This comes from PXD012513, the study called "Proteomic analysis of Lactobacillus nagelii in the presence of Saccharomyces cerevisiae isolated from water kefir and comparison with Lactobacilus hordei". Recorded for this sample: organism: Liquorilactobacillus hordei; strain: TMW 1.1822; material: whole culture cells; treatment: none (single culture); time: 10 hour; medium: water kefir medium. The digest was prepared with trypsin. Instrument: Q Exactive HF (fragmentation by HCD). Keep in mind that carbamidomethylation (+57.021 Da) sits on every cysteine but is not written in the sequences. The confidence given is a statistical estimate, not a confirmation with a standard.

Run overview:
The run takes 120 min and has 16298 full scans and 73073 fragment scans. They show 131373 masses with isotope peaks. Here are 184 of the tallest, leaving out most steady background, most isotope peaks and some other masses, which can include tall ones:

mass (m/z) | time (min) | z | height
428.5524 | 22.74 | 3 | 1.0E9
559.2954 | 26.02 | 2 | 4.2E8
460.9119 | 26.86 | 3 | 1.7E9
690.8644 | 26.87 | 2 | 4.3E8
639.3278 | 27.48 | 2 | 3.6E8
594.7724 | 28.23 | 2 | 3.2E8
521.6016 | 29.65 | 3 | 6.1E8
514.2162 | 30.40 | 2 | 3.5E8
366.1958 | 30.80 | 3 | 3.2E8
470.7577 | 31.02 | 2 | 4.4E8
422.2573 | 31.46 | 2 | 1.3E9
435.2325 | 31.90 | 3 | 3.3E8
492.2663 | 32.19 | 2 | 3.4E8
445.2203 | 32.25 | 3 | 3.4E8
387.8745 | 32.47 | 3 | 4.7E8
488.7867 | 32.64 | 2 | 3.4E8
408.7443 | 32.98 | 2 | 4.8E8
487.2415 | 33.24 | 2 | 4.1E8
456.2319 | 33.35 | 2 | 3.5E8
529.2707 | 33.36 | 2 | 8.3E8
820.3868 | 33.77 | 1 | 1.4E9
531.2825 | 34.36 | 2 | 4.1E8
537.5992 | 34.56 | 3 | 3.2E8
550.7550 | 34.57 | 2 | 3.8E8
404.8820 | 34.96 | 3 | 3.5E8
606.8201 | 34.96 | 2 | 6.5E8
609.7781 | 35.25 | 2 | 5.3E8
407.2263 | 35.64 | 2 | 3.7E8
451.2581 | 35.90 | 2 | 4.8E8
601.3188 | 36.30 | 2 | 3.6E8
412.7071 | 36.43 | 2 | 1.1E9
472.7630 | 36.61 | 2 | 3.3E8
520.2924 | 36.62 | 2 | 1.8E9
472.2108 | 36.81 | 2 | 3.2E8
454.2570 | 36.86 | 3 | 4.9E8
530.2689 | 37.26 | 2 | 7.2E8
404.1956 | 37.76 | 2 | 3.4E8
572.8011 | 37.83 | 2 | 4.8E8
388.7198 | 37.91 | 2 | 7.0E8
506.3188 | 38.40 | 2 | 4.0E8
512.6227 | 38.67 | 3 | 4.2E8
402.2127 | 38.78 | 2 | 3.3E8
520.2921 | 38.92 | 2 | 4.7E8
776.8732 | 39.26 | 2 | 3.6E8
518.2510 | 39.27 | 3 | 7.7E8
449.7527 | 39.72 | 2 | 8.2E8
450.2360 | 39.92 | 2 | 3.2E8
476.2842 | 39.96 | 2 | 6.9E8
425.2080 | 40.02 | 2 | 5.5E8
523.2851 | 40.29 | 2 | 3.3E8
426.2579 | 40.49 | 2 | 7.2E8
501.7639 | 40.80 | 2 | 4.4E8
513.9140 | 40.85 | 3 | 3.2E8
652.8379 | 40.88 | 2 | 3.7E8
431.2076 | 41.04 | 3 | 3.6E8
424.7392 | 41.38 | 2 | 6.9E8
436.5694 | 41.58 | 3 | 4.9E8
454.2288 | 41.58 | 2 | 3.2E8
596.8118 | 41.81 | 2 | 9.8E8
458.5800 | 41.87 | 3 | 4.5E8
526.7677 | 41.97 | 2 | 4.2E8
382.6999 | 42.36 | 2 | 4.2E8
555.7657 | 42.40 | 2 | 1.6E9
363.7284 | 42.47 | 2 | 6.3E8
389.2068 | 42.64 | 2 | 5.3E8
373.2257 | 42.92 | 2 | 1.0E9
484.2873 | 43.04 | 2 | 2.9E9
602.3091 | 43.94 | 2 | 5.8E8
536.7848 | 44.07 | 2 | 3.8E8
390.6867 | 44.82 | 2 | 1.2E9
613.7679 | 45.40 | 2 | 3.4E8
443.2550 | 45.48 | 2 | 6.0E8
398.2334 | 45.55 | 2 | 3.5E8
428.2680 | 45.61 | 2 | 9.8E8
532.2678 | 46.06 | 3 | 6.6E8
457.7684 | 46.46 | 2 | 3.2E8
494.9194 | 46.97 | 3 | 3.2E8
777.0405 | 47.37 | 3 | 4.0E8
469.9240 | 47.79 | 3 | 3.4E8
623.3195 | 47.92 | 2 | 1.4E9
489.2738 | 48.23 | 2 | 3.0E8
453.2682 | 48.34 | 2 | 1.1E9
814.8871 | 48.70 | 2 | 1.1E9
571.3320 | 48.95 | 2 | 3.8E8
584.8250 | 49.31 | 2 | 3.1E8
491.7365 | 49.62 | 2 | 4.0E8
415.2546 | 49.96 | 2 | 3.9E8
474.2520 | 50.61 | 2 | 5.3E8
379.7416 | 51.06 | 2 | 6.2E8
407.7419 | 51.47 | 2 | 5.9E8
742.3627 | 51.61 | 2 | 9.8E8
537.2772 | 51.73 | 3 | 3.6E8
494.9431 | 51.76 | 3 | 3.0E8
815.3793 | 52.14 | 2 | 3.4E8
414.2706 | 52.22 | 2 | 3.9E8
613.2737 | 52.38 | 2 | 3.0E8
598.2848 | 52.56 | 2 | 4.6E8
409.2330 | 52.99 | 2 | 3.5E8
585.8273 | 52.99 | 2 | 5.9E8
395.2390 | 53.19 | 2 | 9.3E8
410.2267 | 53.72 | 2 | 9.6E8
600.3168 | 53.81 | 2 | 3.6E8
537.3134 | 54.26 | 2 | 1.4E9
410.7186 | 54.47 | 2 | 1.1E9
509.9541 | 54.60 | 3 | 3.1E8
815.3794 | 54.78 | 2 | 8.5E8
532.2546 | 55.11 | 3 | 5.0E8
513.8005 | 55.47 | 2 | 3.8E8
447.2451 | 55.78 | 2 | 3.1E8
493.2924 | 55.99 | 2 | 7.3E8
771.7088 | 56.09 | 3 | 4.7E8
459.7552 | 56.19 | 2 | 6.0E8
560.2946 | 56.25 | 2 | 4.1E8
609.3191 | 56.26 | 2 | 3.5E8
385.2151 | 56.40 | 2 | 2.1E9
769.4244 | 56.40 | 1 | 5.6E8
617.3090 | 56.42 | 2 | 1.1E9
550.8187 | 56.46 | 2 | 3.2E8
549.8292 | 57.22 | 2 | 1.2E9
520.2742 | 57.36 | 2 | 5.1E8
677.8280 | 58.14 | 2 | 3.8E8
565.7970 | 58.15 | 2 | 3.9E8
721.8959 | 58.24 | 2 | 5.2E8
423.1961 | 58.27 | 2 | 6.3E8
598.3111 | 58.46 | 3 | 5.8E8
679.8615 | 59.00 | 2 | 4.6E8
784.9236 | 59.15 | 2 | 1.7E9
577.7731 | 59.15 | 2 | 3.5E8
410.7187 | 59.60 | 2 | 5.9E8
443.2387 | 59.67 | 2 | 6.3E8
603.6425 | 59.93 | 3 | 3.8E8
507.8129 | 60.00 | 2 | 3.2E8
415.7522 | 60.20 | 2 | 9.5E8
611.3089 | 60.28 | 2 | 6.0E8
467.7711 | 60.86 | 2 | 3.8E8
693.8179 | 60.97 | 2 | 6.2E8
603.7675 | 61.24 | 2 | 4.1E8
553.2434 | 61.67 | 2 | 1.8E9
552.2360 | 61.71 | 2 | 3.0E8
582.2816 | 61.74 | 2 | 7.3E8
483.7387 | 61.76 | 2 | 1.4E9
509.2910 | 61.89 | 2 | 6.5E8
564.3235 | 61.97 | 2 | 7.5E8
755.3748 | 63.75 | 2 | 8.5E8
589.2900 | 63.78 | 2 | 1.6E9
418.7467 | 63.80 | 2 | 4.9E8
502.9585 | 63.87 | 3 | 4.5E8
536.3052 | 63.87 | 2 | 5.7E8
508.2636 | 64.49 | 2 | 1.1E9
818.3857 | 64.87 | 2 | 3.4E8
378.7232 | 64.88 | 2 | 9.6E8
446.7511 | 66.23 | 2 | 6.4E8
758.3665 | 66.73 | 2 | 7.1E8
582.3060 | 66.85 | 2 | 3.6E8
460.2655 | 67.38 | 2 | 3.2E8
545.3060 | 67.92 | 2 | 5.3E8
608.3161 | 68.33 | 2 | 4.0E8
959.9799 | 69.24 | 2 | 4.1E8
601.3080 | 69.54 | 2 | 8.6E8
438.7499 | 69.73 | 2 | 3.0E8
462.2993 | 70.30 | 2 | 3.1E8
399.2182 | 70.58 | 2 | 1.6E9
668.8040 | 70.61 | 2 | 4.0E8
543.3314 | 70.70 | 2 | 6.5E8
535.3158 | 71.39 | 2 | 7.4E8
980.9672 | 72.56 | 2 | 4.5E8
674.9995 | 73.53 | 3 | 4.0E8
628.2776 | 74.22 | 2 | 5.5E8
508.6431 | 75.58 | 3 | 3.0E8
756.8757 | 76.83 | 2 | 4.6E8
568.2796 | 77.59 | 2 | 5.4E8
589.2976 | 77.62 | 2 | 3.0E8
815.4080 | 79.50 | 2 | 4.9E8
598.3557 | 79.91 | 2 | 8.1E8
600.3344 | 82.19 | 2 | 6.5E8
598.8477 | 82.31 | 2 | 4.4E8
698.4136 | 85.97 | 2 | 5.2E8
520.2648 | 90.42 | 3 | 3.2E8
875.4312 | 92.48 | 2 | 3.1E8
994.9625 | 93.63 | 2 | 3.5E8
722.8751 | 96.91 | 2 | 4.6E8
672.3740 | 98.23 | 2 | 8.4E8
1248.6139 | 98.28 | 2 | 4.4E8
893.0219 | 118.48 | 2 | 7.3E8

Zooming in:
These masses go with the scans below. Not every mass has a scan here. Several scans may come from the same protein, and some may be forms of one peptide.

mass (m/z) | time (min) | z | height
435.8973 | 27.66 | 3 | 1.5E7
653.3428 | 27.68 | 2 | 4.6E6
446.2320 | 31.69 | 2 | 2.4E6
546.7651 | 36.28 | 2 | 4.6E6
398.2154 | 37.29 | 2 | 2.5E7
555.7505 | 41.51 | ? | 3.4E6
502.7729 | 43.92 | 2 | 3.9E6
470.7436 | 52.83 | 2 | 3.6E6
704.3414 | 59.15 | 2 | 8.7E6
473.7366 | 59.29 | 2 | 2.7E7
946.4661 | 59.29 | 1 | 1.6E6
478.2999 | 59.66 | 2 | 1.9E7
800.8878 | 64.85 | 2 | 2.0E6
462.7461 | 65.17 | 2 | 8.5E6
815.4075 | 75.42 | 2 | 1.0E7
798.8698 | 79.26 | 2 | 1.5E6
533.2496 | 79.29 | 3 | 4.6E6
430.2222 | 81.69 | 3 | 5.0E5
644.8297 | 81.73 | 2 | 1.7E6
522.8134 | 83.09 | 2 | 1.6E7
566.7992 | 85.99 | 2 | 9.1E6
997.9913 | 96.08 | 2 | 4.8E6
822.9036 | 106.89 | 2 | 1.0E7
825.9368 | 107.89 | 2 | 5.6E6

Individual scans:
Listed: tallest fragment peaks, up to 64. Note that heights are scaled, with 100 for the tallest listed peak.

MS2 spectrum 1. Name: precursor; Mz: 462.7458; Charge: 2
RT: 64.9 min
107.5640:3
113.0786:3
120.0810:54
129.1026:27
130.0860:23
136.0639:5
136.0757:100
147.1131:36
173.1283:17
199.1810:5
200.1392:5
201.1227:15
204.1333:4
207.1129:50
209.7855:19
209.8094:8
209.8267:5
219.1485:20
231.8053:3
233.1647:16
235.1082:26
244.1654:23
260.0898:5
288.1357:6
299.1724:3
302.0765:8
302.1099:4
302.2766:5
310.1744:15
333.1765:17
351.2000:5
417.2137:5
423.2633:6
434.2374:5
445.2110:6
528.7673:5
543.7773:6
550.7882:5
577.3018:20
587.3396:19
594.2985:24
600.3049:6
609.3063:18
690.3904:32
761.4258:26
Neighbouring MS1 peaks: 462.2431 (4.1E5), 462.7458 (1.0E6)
First choice: YALLMGEK
Probability correct: 98%
Source protein: Glycine--tRNA ligase beta subunit (glyS, A0A3S6QPF7, Liquorilactobacillus hordei)
Interpreted peaks:
147.1131  y1
333.1765  y3
577.3018  y5
690.3904  y6
761.4258  y7
235.1082  b2
129.1026  y1-H2O
130.0860  y1-NH3
207.1129  a2
136.0757  imm(Y)

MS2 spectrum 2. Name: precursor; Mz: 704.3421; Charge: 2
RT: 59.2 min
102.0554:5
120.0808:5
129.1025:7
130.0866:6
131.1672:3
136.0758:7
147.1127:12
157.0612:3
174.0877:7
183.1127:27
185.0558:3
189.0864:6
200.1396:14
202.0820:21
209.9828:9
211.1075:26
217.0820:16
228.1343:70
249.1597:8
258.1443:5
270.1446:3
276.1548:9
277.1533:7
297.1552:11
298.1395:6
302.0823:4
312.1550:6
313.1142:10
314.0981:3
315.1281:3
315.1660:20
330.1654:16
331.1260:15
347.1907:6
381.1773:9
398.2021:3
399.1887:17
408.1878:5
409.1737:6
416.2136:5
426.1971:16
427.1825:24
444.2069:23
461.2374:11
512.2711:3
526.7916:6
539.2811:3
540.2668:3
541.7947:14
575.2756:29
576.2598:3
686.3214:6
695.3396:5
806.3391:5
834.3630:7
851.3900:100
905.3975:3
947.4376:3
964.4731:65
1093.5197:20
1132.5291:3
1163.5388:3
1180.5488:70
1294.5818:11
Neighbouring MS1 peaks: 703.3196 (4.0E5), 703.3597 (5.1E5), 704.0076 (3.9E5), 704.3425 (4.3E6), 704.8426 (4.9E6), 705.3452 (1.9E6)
First choice: LNSELFENNAEK
Probability correct: 99%
Source protein: Glycine--tRNA ligase beta subunit (glyS, A0A3S6QPF7, Liquorilactobacillus hordei)
Interpreted peaks:
147.1127  y1
276.1548  y2
347.1907  y3
461.2374  y4
575.2756  y5
851.3900  y7
426.1971  y7++
964.4731  y8
1093.5197  y9
1180.5488  y10
1294.5818  y11
228.1343  b2
315.1660  b3
444.2069  b4
947.4376  b8
1132.5291  b10
129.1025  y1-H2O
130.0866  y1-NH3
258.1443  y2-H2O
330.1654  y3-NH3
834.3630  y7-NH3
1163.5388  y10-NH3
211.1075  b2-NH3
297.1552  b3-H2O
298.1395  b3-NH3
427.1825  b4-NH3
539.2811  b5-H2O
540.2668  b5-NH3
200.1396  a2
416.2136  a4
695.3396  prec-H2O++
174.0877  internal NS-CO
189.0864  internal SE-CO
202.0820  internal NS
217.0820  internal SE
313.1142  internal NSE-H2O
315.1281  internal NAE
331.1260  internal NSE
102.0554  imm(E)
120.0808  imm(F)

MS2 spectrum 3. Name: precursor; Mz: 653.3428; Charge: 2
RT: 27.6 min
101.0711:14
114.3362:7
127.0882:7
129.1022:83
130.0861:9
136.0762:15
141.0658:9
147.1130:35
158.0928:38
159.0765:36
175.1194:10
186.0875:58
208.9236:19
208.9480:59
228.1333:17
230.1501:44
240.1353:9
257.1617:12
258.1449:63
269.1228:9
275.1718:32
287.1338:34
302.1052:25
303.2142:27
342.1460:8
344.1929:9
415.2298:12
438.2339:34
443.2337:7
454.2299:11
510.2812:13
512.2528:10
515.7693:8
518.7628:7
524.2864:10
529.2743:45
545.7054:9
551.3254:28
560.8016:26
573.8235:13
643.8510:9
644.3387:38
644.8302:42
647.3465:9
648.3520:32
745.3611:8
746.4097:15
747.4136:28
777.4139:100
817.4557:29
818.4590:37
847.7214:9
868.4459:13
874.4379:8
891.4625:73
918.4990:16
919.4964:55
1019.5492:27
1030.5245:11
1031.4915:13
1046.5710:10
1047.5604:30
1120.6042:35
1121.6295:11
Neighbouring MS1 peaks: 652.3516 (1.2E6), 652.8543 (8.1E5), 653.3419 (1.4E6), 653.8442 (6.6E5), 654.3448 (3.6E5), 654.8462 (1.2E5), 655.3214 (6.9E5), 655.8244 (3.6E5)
First choice: NATKNPELYQK
Probability correct: 99%
Source protein: Glycine--tRNA ligase beta subunit (glyS, A0A3S6QPF7, Liquorilactobacillus hordei)
Interpreted peaks:
147.1130  y1
275.1718  y2
438.2339  y3
551.3254  y4
777.4139  y6
891.4625  y7
1019.5492  y8
510.2812  y8++
1120.6042  y9
560.8016  y9++
186.0875  b2
287.1338  b3
415.2298  b4
529.2743  b5
868.4459  b8
129.1022  y1-H2O
130.0861  y1-NH3
257.1617  y2-H2O
258.1449  y2-NH3
874.4379  y7-NH3
269.1228  b3-H2O
512.2528  b5-NH3
158.0928  a2
644.3387  prec-H2O++
644.8302  prec-NH3++
230.1501  internal TK
344.1929  internal TKN
454.2299  internal NPEL
101.0711  imm(Q)
136.0762  imm(Y)

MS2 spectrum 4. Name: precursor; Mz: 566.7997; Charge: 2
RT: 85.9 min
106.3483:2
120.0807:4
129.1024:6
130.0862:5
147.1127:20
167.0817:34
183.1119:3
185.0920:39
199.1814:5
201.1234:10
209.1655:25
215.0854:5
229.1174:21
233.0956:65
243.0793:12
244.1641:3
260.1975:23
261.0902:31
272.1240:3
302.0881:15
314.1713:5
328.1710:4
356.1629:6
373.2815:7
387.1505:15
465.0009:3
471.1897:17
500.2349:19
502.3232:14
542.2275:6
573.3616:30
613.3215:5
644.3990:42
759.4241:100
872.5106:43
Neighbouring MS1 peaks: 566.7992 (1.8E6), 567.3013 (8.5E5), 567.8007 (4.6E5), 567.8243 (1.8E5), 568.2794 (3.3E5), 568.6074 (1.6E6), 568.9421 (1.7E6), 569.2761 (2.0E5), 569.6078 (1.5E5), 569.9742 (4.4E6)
First choice: EMIDAAEILK
Probability correct: 99%
Source protein: Glycine--tRNA ligase beta subunit (glyS, A0A3S6QPF7, Liquorilactobacillus hordei)
Interpreted peaks:
147.1127  y1
260.1975  y2
373.2815  y3
502.3232  y4
573.3616  y5
644.3990  y6
759.4241  y7
872.5106  y8
261.0902  b2
129.1024  y1-H2O
130.0862  y1-NH3
243.0793  b2-H2O
356.1629  b3-H2O
471.1897  b4-H2O
542.2275  b5-H2O
233.0956  a2
201.1234  internal ID-CO
229.1174  internal ID
272.1240  internal AAE
314.1713  internal AEI
387.1505  internal DAAE

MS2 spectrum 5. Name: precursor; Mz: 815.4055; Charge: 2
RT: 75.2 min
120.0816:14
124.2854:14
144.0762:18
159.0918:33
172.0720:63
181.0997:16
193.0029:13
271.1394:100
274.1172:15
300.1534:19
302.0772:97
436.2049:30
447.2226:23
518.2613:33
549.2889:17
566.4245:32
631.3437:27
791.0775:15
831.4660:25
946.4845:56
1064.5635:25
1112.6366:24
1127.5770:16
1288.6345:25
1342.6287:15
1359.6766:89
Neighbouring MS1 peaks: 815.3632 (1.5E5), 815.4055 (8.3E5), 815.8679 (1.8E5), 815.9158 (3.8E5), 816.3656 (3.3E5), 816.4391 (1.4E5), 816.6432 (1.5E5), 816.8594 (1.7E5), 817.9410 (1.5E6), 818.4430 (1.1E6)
First choice: NGVADNIDTVIAGNEK
Probability correct: 99%
Source protein: Glycine--tRNA ligase beta subunit (glyS, A0A3S6QPF7, Liquorilactobacillus hordei)
Interpreted peaks:
447.2226  y4
518.2613  y5
631.3437  y6
831.4660  y8
946.4845  y9
1288.6345  y12
1359.6766  y13
172.0720  b2
271.1394  b3
1342.6287  y13-NH3
144.0762  a2

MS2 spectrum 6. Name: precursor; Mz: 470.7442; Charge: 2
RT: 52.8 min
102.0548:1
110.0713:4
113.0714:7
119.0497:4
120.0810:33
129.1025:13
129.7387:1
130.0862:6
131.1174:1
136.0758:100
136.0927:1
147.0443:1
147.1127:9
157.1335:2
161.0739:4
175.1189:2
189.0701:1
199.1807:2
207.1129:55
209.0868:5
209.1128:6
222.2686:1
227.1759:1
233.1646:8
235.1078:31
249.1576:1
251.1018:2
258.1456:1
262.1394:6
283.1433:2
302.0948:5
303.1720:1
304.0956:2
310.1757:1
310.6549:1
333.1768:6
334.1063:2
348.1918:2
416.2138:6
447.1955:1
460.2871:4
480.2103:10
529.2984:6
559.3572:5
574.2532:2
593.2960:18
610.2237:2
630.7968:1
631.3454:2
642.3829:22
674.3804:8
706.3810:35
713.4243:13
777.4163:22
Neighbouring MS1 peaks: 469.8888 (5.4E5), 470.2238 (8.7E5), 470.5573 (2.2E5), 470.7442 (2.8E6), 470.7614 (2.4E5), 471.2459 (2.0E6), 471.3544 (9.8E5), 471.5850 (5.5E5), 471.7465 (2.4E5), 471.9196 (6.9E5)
Relative to scan 1, the neutral mass is about 16.00 Da heavier. The peaks in common include that scan's b2, y1 and y3. Moved by the same mass: scan 1's y5 to 593.2960, y6 to 706.3810, y7 to 777.4163.
First choice: YALLM[Oxidation]GEK
Probability correct: 99%
Source protein: Glycine--tRNA ligase beta subunit (glyS, A0A3S6QPF7, Liquorilactobacillus hordei)
Interpreted peaks:
147.1127  y1
333.1768  y3
480.2103  y4
593.2960  y5
706.3810  y6
777.4163  y7
235.1078  b2
348.1918  b3
129.1025  y1-H2O
130.0862  y1-NH3
258.1456  y2-H2O
416.2138  y4-CH4SO
529.2984  y5-CH4SO
642.3829  y6-CH4SO
207.1129  a2
199.1807  internal LL-CO
227.1759  internal LL
334.1063  internal M[Oxidation]GE
102.0548  imm(E)
136.0758  imm(Y)

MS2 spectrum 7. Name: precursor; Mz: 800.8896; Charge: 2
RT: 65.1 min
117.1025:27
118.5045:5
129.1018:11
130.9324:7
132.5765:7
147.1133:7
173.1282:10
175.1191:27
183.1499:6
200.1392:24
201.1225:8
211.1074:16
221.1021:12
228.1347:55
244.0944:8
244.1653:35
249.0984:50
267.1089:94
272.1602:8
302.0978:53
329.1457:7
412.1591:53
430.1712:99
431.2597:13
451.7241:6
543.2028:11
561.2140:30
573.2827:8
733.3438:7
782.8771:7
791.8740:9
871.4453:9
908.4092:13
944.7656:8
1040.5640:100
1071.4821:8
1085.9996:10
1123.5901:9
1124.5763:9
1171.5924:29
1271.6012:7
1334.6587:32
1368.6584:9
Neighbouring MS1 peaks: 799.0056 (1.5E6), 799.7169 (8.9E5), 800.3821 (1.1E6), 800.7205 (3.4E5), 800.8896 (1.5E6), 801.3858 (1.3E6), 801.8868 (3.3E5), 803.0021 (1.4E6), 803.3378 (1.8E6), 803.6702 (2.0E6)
First choice: EHYMPISAEGELPK
Probability correct: 90%
Source protein: Glycine--tRNA ligase beta subunit (glyS, A0A3S6QPF7, Liquorilactobacillus hordei)
Interpreted peaks:
147.1133  y1
244.1653  y2
1040.5640  y10
1171.5924  y11
1334.6587  y12
267.1089  b2
430.1712  b3
561.2140  b4
129.1018  y1-H2O
249.0984  b2-H2O
412.1591  b3-H2O
543.2028  b4-H2O
791.8740  prec-H2O++
173.1282  internal IS-CO
201.1225  internal IS
272.1602  internal ISA

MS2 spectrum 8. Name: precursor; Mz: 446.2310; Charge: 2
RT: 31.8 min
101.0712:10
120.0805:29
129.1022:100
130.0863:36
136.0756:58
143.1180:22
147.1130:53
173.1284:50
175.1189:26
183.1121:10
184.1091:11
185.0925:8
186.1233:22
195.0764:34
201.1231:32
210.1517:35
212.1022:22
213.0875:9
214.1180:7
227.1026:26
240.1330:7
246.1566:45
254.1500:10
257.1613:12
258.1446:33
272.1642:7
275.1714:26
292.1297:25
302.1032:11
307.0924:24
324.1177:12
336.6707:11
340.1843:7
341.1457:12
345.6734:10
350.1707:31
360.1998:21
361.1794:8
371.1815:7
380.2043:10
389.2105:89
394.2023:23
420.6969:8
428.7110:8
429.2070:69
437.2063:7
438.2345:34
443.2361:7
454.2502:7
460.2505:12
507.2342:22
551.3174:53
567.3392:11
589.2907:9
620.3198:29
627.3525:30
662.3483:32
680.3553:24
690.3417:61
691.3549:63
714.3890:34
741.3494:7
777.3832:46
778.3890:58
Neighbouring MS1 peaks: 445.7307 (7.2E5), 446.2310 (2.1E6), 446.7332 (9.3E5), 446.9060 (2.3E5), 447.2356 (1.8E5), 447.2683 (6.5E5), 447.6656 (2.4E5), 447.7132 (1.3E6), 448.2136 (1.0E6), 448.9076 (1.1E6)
Against scan 3, this peptide measures about 414.22 Da lighter. The peaks in common include scan 3's y1, y2, y3 and y4.
First choice: NPELYQK
Probability correct: 99%
Source protein: Glycine--tRNA ligase beta subunit (glyS, A0A3S6QPF7, Liquorilactobacillus hordei)
Interpreted peaks:
147.1130  y1
275.1714  y2
438.2345  y3
551.3174  y4
680.3553  y5
389.2105  y6++
212.1022  b2
341.1457  b3
129.1022  y1-H2O
130.0863  y1-NH3
257.1613  y2-H2O
258.1446  y2-NH3
662.3483  y5-H2O
380.2043  y6-H2O++
195.0764  b2-NH3
324.1177  b3-NH3
437.2063  b4-NH3
184.1091  a2
340.1843  internal PEL
101.0712  imm(Q)
136.0756  imm(Y)
Probably co-isolated: ISALM[Oxidation]GQR (2+), giving y1 175.1189, b2 201.1231, y3 360.1998, y4 507.2342, y5 620.3198, y6 691.3549, y7 778.3890

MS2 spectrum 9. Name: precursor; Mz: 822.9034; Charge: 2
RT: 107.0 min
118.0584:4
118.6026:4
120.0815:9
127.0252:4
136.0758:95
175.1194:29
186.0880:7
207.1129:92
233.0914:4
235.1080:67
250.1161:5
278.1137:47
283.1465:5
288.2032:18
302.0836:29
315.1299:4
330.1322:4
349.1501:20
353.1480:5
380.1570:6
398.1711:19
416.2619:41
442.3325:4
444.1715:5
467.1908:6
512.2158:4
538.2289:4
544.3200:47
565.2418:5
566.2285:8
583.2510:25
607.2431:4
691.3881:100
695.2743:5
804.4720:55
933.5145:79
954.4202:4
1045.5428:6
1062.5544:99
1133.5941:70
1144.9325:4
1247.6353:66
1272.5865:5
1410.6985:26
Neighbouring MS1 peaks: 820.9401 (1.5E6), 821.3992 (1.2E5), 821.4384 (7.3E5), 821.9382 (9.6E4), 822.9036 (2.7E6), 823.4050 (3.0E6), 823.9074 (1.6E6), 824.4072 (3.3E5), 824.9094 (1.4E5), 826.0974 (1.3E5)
First choice: SFYNAEEIFQQLR
Probability correct: 99%
Source protein: Glycine--tRNA ligase beta subunit (glyS, A0A3S6QPF7, Liquorilactobacillus hordei)
Interpreted peaks:
175.1194  y1
288.2032  y2
416.2619  y3
544.3200  y4
691.3881  y5
804.4720  y6
933.5145  y7
1062.5544  y8
1133.5941  y9
1247.6353  y10
1410.6985  y11
235.1080  b2
398.1711  b3
512.2158  b4
583.2510  b5
954.4202  b8
380.1570  b3-H2O
565.2418  b5-H2O
566.2285  b5-NH3
207.1129  a2
186.0880  internal NA
250.1161  internal YN-CO
278.1137  internal YN
315.1299  internal NAE
330.1322  internal AEE
349.1501  internal YNA
444.1715  internal NAEE
120.0815  imm(F)
136.0758  imm(Y)

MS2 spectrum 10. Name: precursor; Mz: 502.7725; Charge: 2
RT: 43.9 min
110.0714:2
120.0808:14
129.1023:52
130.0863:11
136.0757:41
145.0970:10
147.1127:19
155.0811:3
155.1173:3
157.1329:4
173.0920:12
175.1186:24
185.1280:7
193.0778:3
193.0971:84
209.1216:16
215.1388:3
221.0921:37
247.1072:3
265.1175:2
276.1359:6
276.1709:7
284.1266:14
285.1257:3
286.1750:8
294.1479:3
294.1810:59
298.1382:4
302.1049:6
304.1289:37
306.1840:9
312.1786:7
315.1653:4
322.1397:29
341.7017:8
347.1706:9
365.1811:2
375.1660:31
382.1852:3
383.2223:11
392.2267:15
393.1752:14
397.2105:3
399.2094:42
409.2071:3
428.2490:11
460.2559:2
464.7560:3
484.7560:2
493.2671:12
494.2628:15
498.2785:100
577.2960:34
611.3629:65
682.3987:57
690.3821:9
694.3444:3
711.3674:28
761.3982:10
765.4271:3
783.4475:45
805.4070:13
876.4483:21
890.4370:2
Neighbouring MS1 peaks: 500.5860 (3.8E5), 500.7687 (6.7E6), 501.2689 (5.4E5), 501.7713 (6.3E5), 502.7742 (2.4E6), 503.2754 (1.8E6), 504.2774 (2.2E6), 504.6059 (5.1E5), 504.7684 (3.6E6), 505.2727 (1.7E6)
First choice: KADLPADFK
Probability correct: 99%
Source protein: Glycine--tRNA ligase beta subunit (glyS, A0A3S6QPF7, Liquorilactobacillus hordei)
Interpreted peaks:
147.1127  y1
294.1810  y2
409.2071  y3
577.2960  y5
690.3821  y6
805.4070  y7
876.4483  y8
315.1653  b3
428.2490  b4
711.3674  b7
129.1023  y1-H2O
130.0863  y1-NH3
276.1709  y2-H2O
298.1382  b3-NH3
694.3444  b7-NH3
494.2628  prec-NH3++
397.2105  internal ADLP
120.0808  imm(F)

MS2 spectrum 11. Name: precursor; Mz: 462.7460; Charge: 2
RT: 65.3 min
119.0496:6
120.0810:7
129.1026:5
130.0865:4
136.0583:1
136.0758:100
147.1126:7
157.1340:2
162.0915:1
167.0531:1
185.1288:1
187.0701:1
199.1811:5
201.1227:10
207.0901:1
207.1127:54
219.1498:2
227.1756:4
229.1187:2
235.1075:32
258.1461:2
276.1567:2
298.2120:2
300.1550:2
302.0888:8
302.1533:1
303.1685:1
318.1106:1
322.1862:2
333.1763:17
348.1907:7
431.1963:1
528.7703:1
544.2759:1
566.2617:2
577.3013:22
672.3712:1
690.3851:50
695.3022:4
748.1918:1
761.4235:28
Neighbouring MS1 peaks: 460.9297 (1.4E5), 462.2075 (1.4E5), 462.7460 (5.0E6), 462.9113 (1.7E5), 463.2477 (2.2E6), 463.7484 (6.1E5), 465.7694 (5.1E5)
Same precursor as scan 1 and at about the same time. Shared peaks include scan 1's b2, y1, y3, y5, y6 and y7.
First choice: YALLMGEK
Probability correct: 99%
Source protein: Glycine--tRNA ligase beta subunit (glyS, A0A3S6QPF7, Liquorilactobacillus hordei)
Interpreted peaks:
147.1126  y1
276.1567  y2
333.1763  y3
577.3013  y5
690.3851  y6
761.4235  y7
235.1075  b2
348.1907  b3
129.1026  y1-H2O
130.0865  y1-NH3
258.1461  y2-H2O
672.3712  y6-H2O
207.1127  a2
157.1340  internal AL-CO
185.1288  internal AL
187.0701  internal GE
199.1811  internal LL-CO
227.1756  internal LL
298.2120  internal ALL
302.1533  internal LMG
318.1106  internal MGE
431.1963  internal LMGE
136.0758  imm(Y)

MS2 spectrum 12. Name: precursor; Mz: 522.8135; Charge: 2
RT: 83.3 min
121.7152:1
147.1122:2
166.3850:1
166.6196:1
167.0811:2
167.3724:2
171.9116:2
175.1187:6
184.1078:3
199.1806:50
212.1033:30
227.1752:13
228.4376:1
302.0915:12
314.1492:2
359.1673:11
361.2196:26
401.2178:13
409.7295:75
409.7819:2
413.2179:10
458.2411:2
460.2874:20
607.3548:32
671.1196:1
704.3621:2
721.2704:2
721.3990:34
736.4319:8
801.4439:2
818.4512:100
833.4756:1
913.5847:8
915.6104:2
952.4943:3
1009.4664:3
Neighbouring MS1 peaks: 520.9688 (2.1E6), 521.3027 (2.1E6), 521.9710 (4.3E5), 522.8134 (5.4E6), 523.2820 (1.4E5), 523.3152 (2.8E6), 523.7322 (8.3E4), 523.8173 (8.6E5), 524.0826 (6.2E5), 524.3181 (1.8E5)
First choice: LLPNFVSVR
Probability correct: 99%
Source protein: Glycine--tRNA ligase beta subunit (glyS, A0A3S6QPF7, Liquorilactobacillus hordei)
Interpreted peaks:
175.1187  y1
361.2196  y3
460.2874  y4
607.3548  y5
721.3990  y6
818.4512  y7
409.7295  y7++
227.1752  b2
401.2178  y7-NH3++
199.1806  a2
184.1078  internal PN-CO
212.1033  internal PN
458.2411  internal PNFV

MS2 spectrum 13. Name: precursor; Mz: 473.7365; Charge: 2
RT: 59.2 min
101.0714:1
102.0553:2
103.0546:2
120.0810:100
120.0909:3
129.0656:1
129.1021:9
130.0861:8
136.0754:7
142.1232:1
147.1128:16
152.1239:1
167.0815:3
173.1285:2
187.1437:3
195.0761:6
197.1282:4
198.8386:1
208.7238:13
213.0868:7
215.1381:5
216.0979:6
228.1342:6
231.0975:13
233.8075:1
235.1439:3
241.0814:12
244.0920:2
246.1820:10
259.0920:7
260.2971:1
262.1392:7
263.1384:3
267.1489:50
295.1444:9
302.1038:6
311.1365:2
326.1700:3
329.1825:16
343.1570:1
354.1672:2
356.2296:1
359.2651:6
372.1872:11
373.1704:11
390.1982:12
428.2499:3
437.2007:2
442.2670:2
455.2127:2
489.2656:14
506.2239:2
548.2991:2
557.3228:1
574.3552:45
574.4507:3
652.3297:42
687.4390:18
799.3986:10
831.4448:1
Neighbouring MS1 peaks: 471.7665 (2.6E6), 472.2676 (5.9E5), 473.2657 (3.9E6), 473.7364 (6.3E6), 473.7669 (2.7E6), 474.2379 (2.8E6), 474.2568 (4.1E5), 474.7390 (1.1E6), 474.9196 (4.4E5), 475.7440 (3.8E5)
First choice: FFYVQDK
Probability correct: 99%
Source protein: Glycine--tRNA ligase beta subunit (glyS, A0A3S6QPF7, Liquorilactobacillus hordei)
Interpreted peaks:
147.1128  y1
262.1392  y2
390.1982  y3
489.2656  y4
652.3297  y5
799.3986  y6
295.1444  b2
129.1021  y1-H2O
130.0861  y1-NH3
372.1872  y3-H2O
373.1704  y3-NH3
267.1489  a2
216.0979  internal QD-CO
228.1342  internal VQ
235.1439  internal YV-CO
244.0920  internal QD
263.1384  internal YV
311.1365  internal FY
506.2239  internal YVQD
101.0714  imm(Q)
120.0810  imm(F)
136.0754  imm(Y)

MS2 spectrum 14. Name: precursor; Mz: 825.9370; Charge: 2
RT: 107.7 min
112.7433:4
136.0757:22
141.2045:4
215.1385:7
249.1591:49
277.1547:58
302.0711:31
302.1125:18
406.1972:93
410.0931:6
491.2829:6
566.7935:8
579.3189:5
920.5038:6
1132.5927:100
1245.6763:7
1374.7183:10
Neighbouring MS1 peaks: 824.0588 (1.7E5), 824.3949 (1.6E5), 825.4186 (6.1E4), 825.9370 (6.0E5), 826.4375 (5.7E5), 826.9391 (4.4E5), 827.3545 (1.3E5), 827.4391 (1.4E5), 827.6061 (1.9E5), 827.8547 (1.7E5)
First choice: YLEIPDEVLITSMK
Probability correct: 90%
Source protein: Glycine--tRNA ligase beta subunit (glyS, A0A3S6QPF7, Liquorilactobacillus hordei)
Interpreted peaks:
579.3189  y5
920.5038  y8
1132.5927  y10
1245.6763  y11
1374.7183  y12
277.1547  b2
406.1972  b3
249.1591  a2
215.1385  internal IT
136.0757  imm(Y)

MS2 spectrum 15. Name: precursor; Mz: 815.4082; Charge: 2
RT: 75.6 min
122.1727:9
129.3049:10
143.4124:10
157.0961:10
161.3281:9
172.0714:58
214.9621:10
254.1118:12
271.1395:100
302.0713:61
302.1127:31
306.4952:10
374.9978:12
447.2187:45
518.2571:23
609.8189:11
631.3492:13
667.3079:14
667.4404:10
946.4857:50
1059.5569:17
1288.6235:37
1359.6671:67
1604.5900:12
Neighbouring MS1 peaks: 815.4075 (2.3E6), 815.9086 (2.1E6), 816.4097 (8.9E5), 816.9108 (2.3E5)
Same precursor as scan 5 and at about the same time. Recurring here: scan 5's b2, b3, y4, y5, y6, y9, y12 and y13.
First choice: NGVADNIDTVIAGNEK
Probability correct: 99%
Source protein: Glycine--tRNA ligase beta subunit (glyS, A0A3S6QPF7, Liquorilactobacillus hordei)
Interpreted peaks:
447.2187  y4
518.2571  y5
631.3492  y6
946.4857  y9
1059.5569  y10
1288.6235  y12
1359.6671  y13
172.0714  b2
271.1395  b3
254.1118  b3-NH3
667.3079  b7-NH3
157.0961  internal GV

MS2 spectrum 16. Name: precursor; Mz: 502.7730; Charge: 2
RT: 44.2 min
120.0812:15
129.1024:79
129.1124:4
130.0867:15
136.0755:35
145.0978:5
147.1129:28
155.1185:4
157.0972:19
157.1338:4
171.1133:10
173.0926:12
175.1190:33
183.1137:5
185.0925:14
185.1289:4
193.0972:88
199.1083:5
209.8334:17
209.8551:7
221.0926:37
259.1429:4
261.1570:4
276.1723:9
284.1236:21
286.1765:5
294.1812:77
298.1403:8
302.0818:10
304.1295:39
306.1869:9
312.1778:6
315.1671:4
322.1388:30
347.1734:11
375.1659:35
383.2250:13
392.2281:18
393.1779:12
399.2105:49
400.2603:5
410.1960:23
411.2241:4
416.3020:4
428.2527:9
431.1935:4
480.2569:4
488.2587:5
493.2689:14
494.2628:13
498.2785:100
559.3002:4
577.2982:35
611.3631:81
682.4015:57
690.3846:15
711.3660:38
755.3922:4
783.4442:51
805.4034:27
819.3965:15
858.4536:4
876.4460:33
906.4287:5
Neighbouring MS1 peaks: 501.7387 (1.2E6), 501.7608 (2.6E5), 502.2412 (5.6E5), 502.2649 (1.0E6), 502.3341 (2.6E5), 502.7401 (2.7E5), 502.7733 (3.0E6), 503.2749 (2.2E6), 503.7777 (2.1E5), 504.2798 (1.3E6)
Same precursor as scan 10 and at about the same time. The peaks in common include scan 10's b4, b7, y1, y2, y5, y6, y7 and y8.
First choice: KADLPADFK
Probability correct: 99%
Source protein: Glycine--tRNA ligase beta subunit (glyS, A0A3S6QPF7, Liquorilactobacillus hordei)
Interpreted peaks:
147.1129  y1
294.1812  y2
577.2982  y5
690.3846  y6
805.4034  y7
876.4460  y8
315.1671  b3
428.2527  b4
711.3660  b7
129.1024  y1-H2O
130.0867  y1-NH3
276.1723  y2-H2O
183.1137  b2-NH3
298.1403  b3-NH3
411.2241  b4-NH3
494.2628  prec-NH3++
284.1236  internal PAD
431.1935  internal PADF
120.0812  imm(F)

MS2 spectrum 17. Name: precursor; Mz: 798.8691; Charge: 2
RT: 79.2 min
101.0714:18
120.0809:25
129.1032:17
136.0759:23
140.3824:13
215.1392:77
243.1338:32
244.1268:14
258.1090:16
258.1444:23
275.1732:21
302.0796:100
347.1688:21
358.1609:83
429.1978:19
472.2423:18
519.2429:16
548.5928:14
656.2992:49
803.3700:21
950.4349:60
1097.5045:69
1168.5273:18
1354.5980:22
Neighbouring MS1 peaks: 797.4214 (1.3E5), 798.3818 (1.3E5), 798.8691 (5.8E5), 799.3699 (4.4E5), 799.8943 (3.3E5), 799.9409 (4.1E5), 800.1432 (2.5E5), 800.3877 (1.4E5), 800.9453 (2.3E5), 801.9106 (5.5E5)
First choice: LEDAAFFFHEDQK
Probability correct: 99%
Source protein: Glycine--tRNA ligase beta subunit (glyS, A0A3S6QPF7, Liquorilactobacillus hordei)
Interpreted peaks:
275.1732  y2
519.2429  y4
656.2992  y5
803.3700  y6
950.4349  y7
1097.5045  y8
1354.5980  y11
243.1338  b2
358.1609  b3
429.1978  b4
129.1032  y1-H2O
258.1444  y2-NH3
215.1392  a2
258.1090  internal DAA
101.0714  imm(Q)
120.0809  imm(F)

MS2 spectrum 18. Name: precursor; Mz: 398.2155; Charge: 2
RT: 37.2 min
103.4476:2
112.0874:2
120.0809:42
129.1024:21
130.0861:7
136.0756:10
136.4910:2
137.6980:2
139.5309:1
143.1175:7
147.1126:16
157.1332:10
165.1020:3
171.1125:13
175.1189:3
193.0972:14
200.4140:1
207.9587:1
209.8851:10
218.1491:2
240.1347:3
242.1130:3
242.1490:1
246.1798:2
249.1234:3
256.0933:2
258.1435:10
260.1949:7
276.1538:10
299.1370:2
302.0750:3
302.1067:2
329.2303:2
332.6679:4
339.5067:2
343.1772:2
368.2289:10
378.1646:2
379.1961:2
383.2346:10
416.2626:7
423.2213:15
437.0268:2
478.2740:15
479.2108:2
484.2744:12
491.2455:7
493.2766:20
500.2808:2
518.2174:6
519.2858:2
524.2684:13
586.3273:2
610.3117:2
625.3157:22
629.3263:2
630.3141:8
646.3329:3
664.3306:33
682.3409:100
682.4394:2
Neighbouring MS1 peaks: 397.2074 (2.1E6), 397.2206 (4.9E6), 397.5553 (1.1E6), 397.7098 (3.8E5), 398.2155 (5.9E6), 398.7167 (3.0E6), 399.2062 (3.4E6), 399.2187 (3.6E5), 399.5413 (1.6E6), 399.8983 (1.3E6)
First choice: IGTTFEK
Probability correct: 99%
Source protein: Glycine--tRNA ligase beta subunit (glyS, A0A3S6QPF7, Liquorilactobacillus hordei)
Interpreted peaks:
147.1126  y1
276.1538  y2
423.2213  y3
524.2684  y4
625.3157  y5
682.3409  y6
171.1125  b2
129.1024  y1-H2O
130.0861  y1-NH3
258.1435  y2-H2O
664.3306  y6-H2O
332.6679  y6-H2O++
143.1175  a2
249.1234  internal TF
378.1646  internal TFE
479.2108  internal TTFE
120.0809  imm(F)

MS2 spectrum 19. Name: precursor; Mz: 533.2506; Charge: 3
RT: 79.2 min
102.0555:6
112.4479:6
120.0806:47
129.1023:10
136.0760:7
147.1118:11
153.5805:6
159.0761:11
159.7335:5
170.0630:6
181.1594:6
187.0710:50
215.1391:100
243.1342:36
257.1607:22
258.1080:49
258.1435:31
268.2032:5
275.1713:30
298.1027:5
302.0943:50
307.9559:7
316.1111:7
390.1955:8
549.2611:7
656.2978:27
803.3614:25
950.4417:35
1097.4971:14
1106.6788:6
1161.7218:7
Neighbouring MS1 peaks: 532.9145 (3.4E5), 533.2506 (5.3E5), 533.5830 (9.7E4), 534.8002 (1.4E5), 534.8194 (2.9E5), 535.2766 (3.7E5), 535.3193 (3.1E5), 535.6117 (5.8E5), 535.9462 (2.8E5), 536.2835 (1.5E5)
First choice: LEDAAFFFHEDQK picked at isotope +1
Probability correct: 99%
Source protein: Glycine--tRNA ligase beta subunit (glyS, A0A3S6QPF7, Liquorilactobacillus hordei)
Interpreted peaks:
147.1118  y1
275.1713  y2
390.1955  y3
656.2978  y5
803.3614  y6
950.4417  y7
1097.4971  y8
549.2611  y8++
243.1342  b2
129.1023  y1-H2O
257.1607  y2-H2O
258.1435  y2-NH3
215.1391  a2
159.0761  internal DA-CO
187.0710  internal DA
258.1080  internal DAA
298.1027  internal EDA-H2O
316.1111  internal EDA
102.0555  imm(E)
120.0806  imm(F)

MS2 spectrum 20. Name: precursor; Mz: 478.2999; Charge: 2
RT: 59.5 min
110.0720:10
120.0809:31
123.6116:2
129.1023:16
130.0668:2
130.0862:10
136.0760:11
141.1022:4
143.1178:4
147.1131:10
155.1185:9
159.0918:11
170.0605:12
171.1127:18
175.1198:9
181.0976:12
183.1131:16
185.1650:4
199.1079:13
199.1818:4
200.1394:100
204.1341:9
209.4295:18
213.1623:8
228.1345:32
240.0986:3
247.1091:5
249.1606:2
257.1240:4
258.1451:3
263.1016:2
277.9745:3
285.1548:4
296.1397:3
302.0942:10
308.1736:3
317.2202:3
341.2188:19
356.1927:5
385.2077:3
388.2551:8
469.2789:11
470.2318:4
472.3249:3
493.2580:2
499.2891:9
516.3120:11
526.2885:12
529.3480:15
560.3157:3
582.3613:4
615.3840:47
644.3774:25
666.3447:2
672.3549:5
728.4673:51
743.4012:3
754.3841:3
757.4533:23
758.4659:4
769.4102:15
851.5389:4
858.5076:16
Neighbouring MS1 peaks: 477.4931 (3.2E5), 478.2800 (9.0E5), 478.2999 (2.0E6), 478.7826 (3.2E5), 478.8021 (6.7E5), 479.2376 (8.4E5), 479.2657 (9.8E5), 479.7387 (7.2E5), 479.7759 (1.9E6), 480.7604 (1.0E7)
First choice: NLIVQQIK
Probability correct: 99%
Source protein: Glycine--tRNA ligase beta subunit (glyS, A0A3S6QPF7, Liquorilactobacillus hordei)
Interpreted peaks:
147.1131  y1
388.2551  y3
516.3120  y4
615.3840  y5
728.4673  y6
228.1345  b2
341.2188  b3
129.1023  y1-H2O
130.0862  y1-NH3
499.2891  y4-NH3
200.1394  a2
257.1240  internal QQ
356.1927  internal VQQ
469.2789  internal IVQQ

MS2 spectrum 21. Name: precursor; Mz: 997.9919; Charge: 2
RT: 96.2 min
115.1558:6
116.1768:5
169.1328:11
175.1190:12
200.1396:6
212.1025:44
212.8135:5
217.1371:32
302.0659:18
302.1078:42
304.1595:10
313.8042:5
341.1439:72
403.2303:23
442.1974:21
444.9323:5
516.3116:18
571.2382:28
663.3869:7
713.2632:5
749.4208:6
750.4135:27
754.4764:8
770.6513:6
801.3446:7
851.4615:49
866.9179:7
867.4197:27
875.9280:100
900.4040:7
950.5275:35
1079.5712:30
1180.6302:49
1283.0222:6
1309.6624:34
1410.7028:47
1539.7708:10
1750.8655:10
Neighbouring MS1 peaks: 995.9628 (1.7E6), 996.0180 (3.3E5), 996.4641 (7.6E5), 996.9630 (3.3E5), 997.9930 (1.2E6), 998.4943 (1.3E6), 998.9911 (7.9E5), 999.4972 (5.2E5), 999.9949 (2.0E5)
First choice: IMPNETETEVTSFIVER
Probability correct: 99%
Source protein: Glycine--tRNA ligase beta subunit (glyS, A0A3S6QPF7, Liquorilactobacillus hordei)
Interpreted peaks:
175.1190  y1
304.1595  y2
403.2303  y3
516.3116  y4
663.3869  y5
750.4135  y6
851.4615  y7
950.5275  y8
1079.5712  y9
1180.6302  y10
1309.6624  y11
1410.7028  y12
1539.7708  y13
1750.8655  y15
875.9280  y15++
866.9179  y15-H2O++
867.4197  y15-NH3++
217.1371  a2
212.1025  internal PN
341.1439  internal PNE
571.2382  internal PNETE

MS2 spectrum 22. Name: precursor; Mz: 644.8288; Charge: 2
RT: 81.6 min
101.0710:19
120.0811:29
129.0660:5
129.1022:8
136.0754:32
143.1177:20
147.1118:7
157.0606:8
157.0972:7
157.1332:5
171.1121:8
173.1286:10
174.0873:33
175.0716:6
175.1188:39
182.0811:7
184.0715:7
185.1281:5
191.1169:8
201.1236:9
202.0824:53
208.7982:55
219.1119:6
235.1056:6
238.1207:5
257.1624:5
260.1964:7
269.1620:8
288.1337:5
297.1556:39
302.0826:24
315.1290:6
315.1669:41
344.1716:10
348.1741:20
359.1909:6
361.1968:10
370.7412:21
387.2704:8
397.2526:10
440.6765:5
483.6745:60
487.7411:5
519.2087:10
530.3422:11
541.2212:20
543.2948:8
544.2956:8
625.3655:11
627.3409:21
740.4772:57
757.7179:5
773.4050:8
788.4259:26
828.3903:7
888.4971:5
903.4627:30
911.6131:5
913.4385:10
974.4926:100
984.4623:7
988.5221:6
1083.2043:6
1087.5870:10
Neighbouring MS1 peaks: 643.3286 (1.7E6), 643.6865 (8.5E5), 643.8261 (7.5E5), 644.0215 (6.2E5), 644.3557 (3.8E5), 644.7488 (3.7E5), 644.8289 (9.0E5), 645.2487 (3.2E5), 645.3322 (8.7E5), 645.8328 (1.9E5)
First choice: NSIADYVEHLK
Probability correct: 99%
Source protein: Glycine--tRNA ligase beta subunit (glyS, A0A3S6QPF7, Liquorilactobacillus hordei)
Interpreted peaks:
147.1118  y1
260.1964  y2
397.2526  y3
625.3655  y5
788.4259  y6
903.4627  y7
974.4926  y8
487.7411  y8++
1087.5870  y9
544.2956  y9++
202.0824  b2
315.1669  b3
129.1022  y1-H2O
184.0715  b2-H2O
297.1556  b3-H2O
174.0873  a2
136.0754  imm(Y)

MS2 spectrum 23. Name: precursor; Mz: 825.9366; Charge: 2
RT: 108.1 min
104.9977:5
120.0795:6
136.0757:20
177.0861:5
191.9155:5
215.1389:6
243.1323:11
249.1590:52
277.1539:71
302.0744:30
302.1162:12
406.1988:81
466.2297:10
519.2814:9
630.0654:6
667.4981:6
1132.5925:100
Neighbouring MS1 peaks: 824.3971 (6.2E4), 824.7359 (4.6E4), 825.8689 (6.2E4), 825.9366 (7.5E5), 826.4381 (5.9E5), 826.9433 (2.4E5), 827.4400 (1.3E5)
Same precursor as scan 14 and at about the same time. The peaks in common include that scan's b2, b3 and y10.
First choice: YLEIPDEVLITSMK
Probability correct: 90%
Source protein: Glycine--tRNA ligase beta subunit (glyS, A0A3S6QPF7, Liquorilactobacillus hordei)
Interpreted peaks:
466.2297  y4
1132.5925  y10
277.1539  b2
406.1988  b3
519.2814  b4
249.1590  a2
215.1389  internal IT
243.1323  internal LE
136.0757  imm(Y)

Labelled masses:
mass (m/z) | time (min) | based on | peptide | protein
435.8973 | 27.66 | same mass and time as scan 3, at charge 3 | NATKNPELYQK | glyS
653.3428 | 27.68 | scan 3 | NATKNPELYQK | glyS
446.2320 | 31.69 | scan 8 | NPELYQK | glyS
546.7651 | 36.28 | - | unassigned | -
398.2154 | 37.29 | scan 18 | IGTTFEK | glyS
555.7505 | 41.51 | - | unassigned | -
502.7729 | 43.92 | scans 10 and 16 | KADLPADFK | glyS
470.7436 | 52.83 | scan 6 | YALLM[Oxidation]GEK | glyS
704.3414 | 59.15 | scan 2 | LNSELFENNAEK | glyS
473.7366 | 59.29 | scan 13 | FFYVQDK | glyS
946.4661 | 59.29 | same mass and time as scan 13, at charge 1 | FFYVQDK | glyS
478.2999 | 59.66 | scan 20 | NLIVQQIK | glyS
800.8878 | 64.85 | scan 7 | EHYMPISAEGELPK | glyS
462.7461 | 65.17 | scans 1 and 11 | YALLMGEK | glyS
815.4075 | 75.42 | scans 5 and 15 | NGVADNIDTVIAGNEK | glyS
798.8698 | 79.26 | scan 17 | LEDAAFFFHEDQK | glyS
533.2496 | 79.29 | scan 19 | LEDAAFFFHEDQK picked at isotope +1 | glyS
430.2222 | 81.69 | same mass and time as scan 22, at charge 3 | NSIADYVEHLK | glyS
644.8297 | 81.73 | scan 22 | NSIADYVEHLK | glyS
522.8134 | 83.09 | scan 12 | LLPNFVSVR | glyS
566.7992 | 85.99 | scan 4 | EMIDAAEILK | glyS
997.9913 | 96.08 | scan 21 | IMPNETETEVTSFIVER | glyS
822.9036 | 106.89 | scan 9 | SFYNAEEIFQQLR | glyS
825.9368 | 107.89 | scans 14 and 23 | YLEIPDEVLITSMK | glyS

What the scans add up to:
- Scans 1, 2, 3, 4, 5, 6, 7, 8, 9, 10, 11, 12, 13, 14, 15, 16, 17, 18, 19, 20, 21, 22 and 23: 17 peptides of Glycine--tRNA ligase beta subunit (glyS, A0A3S6QPF7, Liquorilactobacillus hordei). These scans cover residues 220-227, 265-278, 283-289, 293-317, 323-346, 354-360, 415-422, 431-444, 509-536, 564-573, 597-617 and 630-642 of its 691 residues.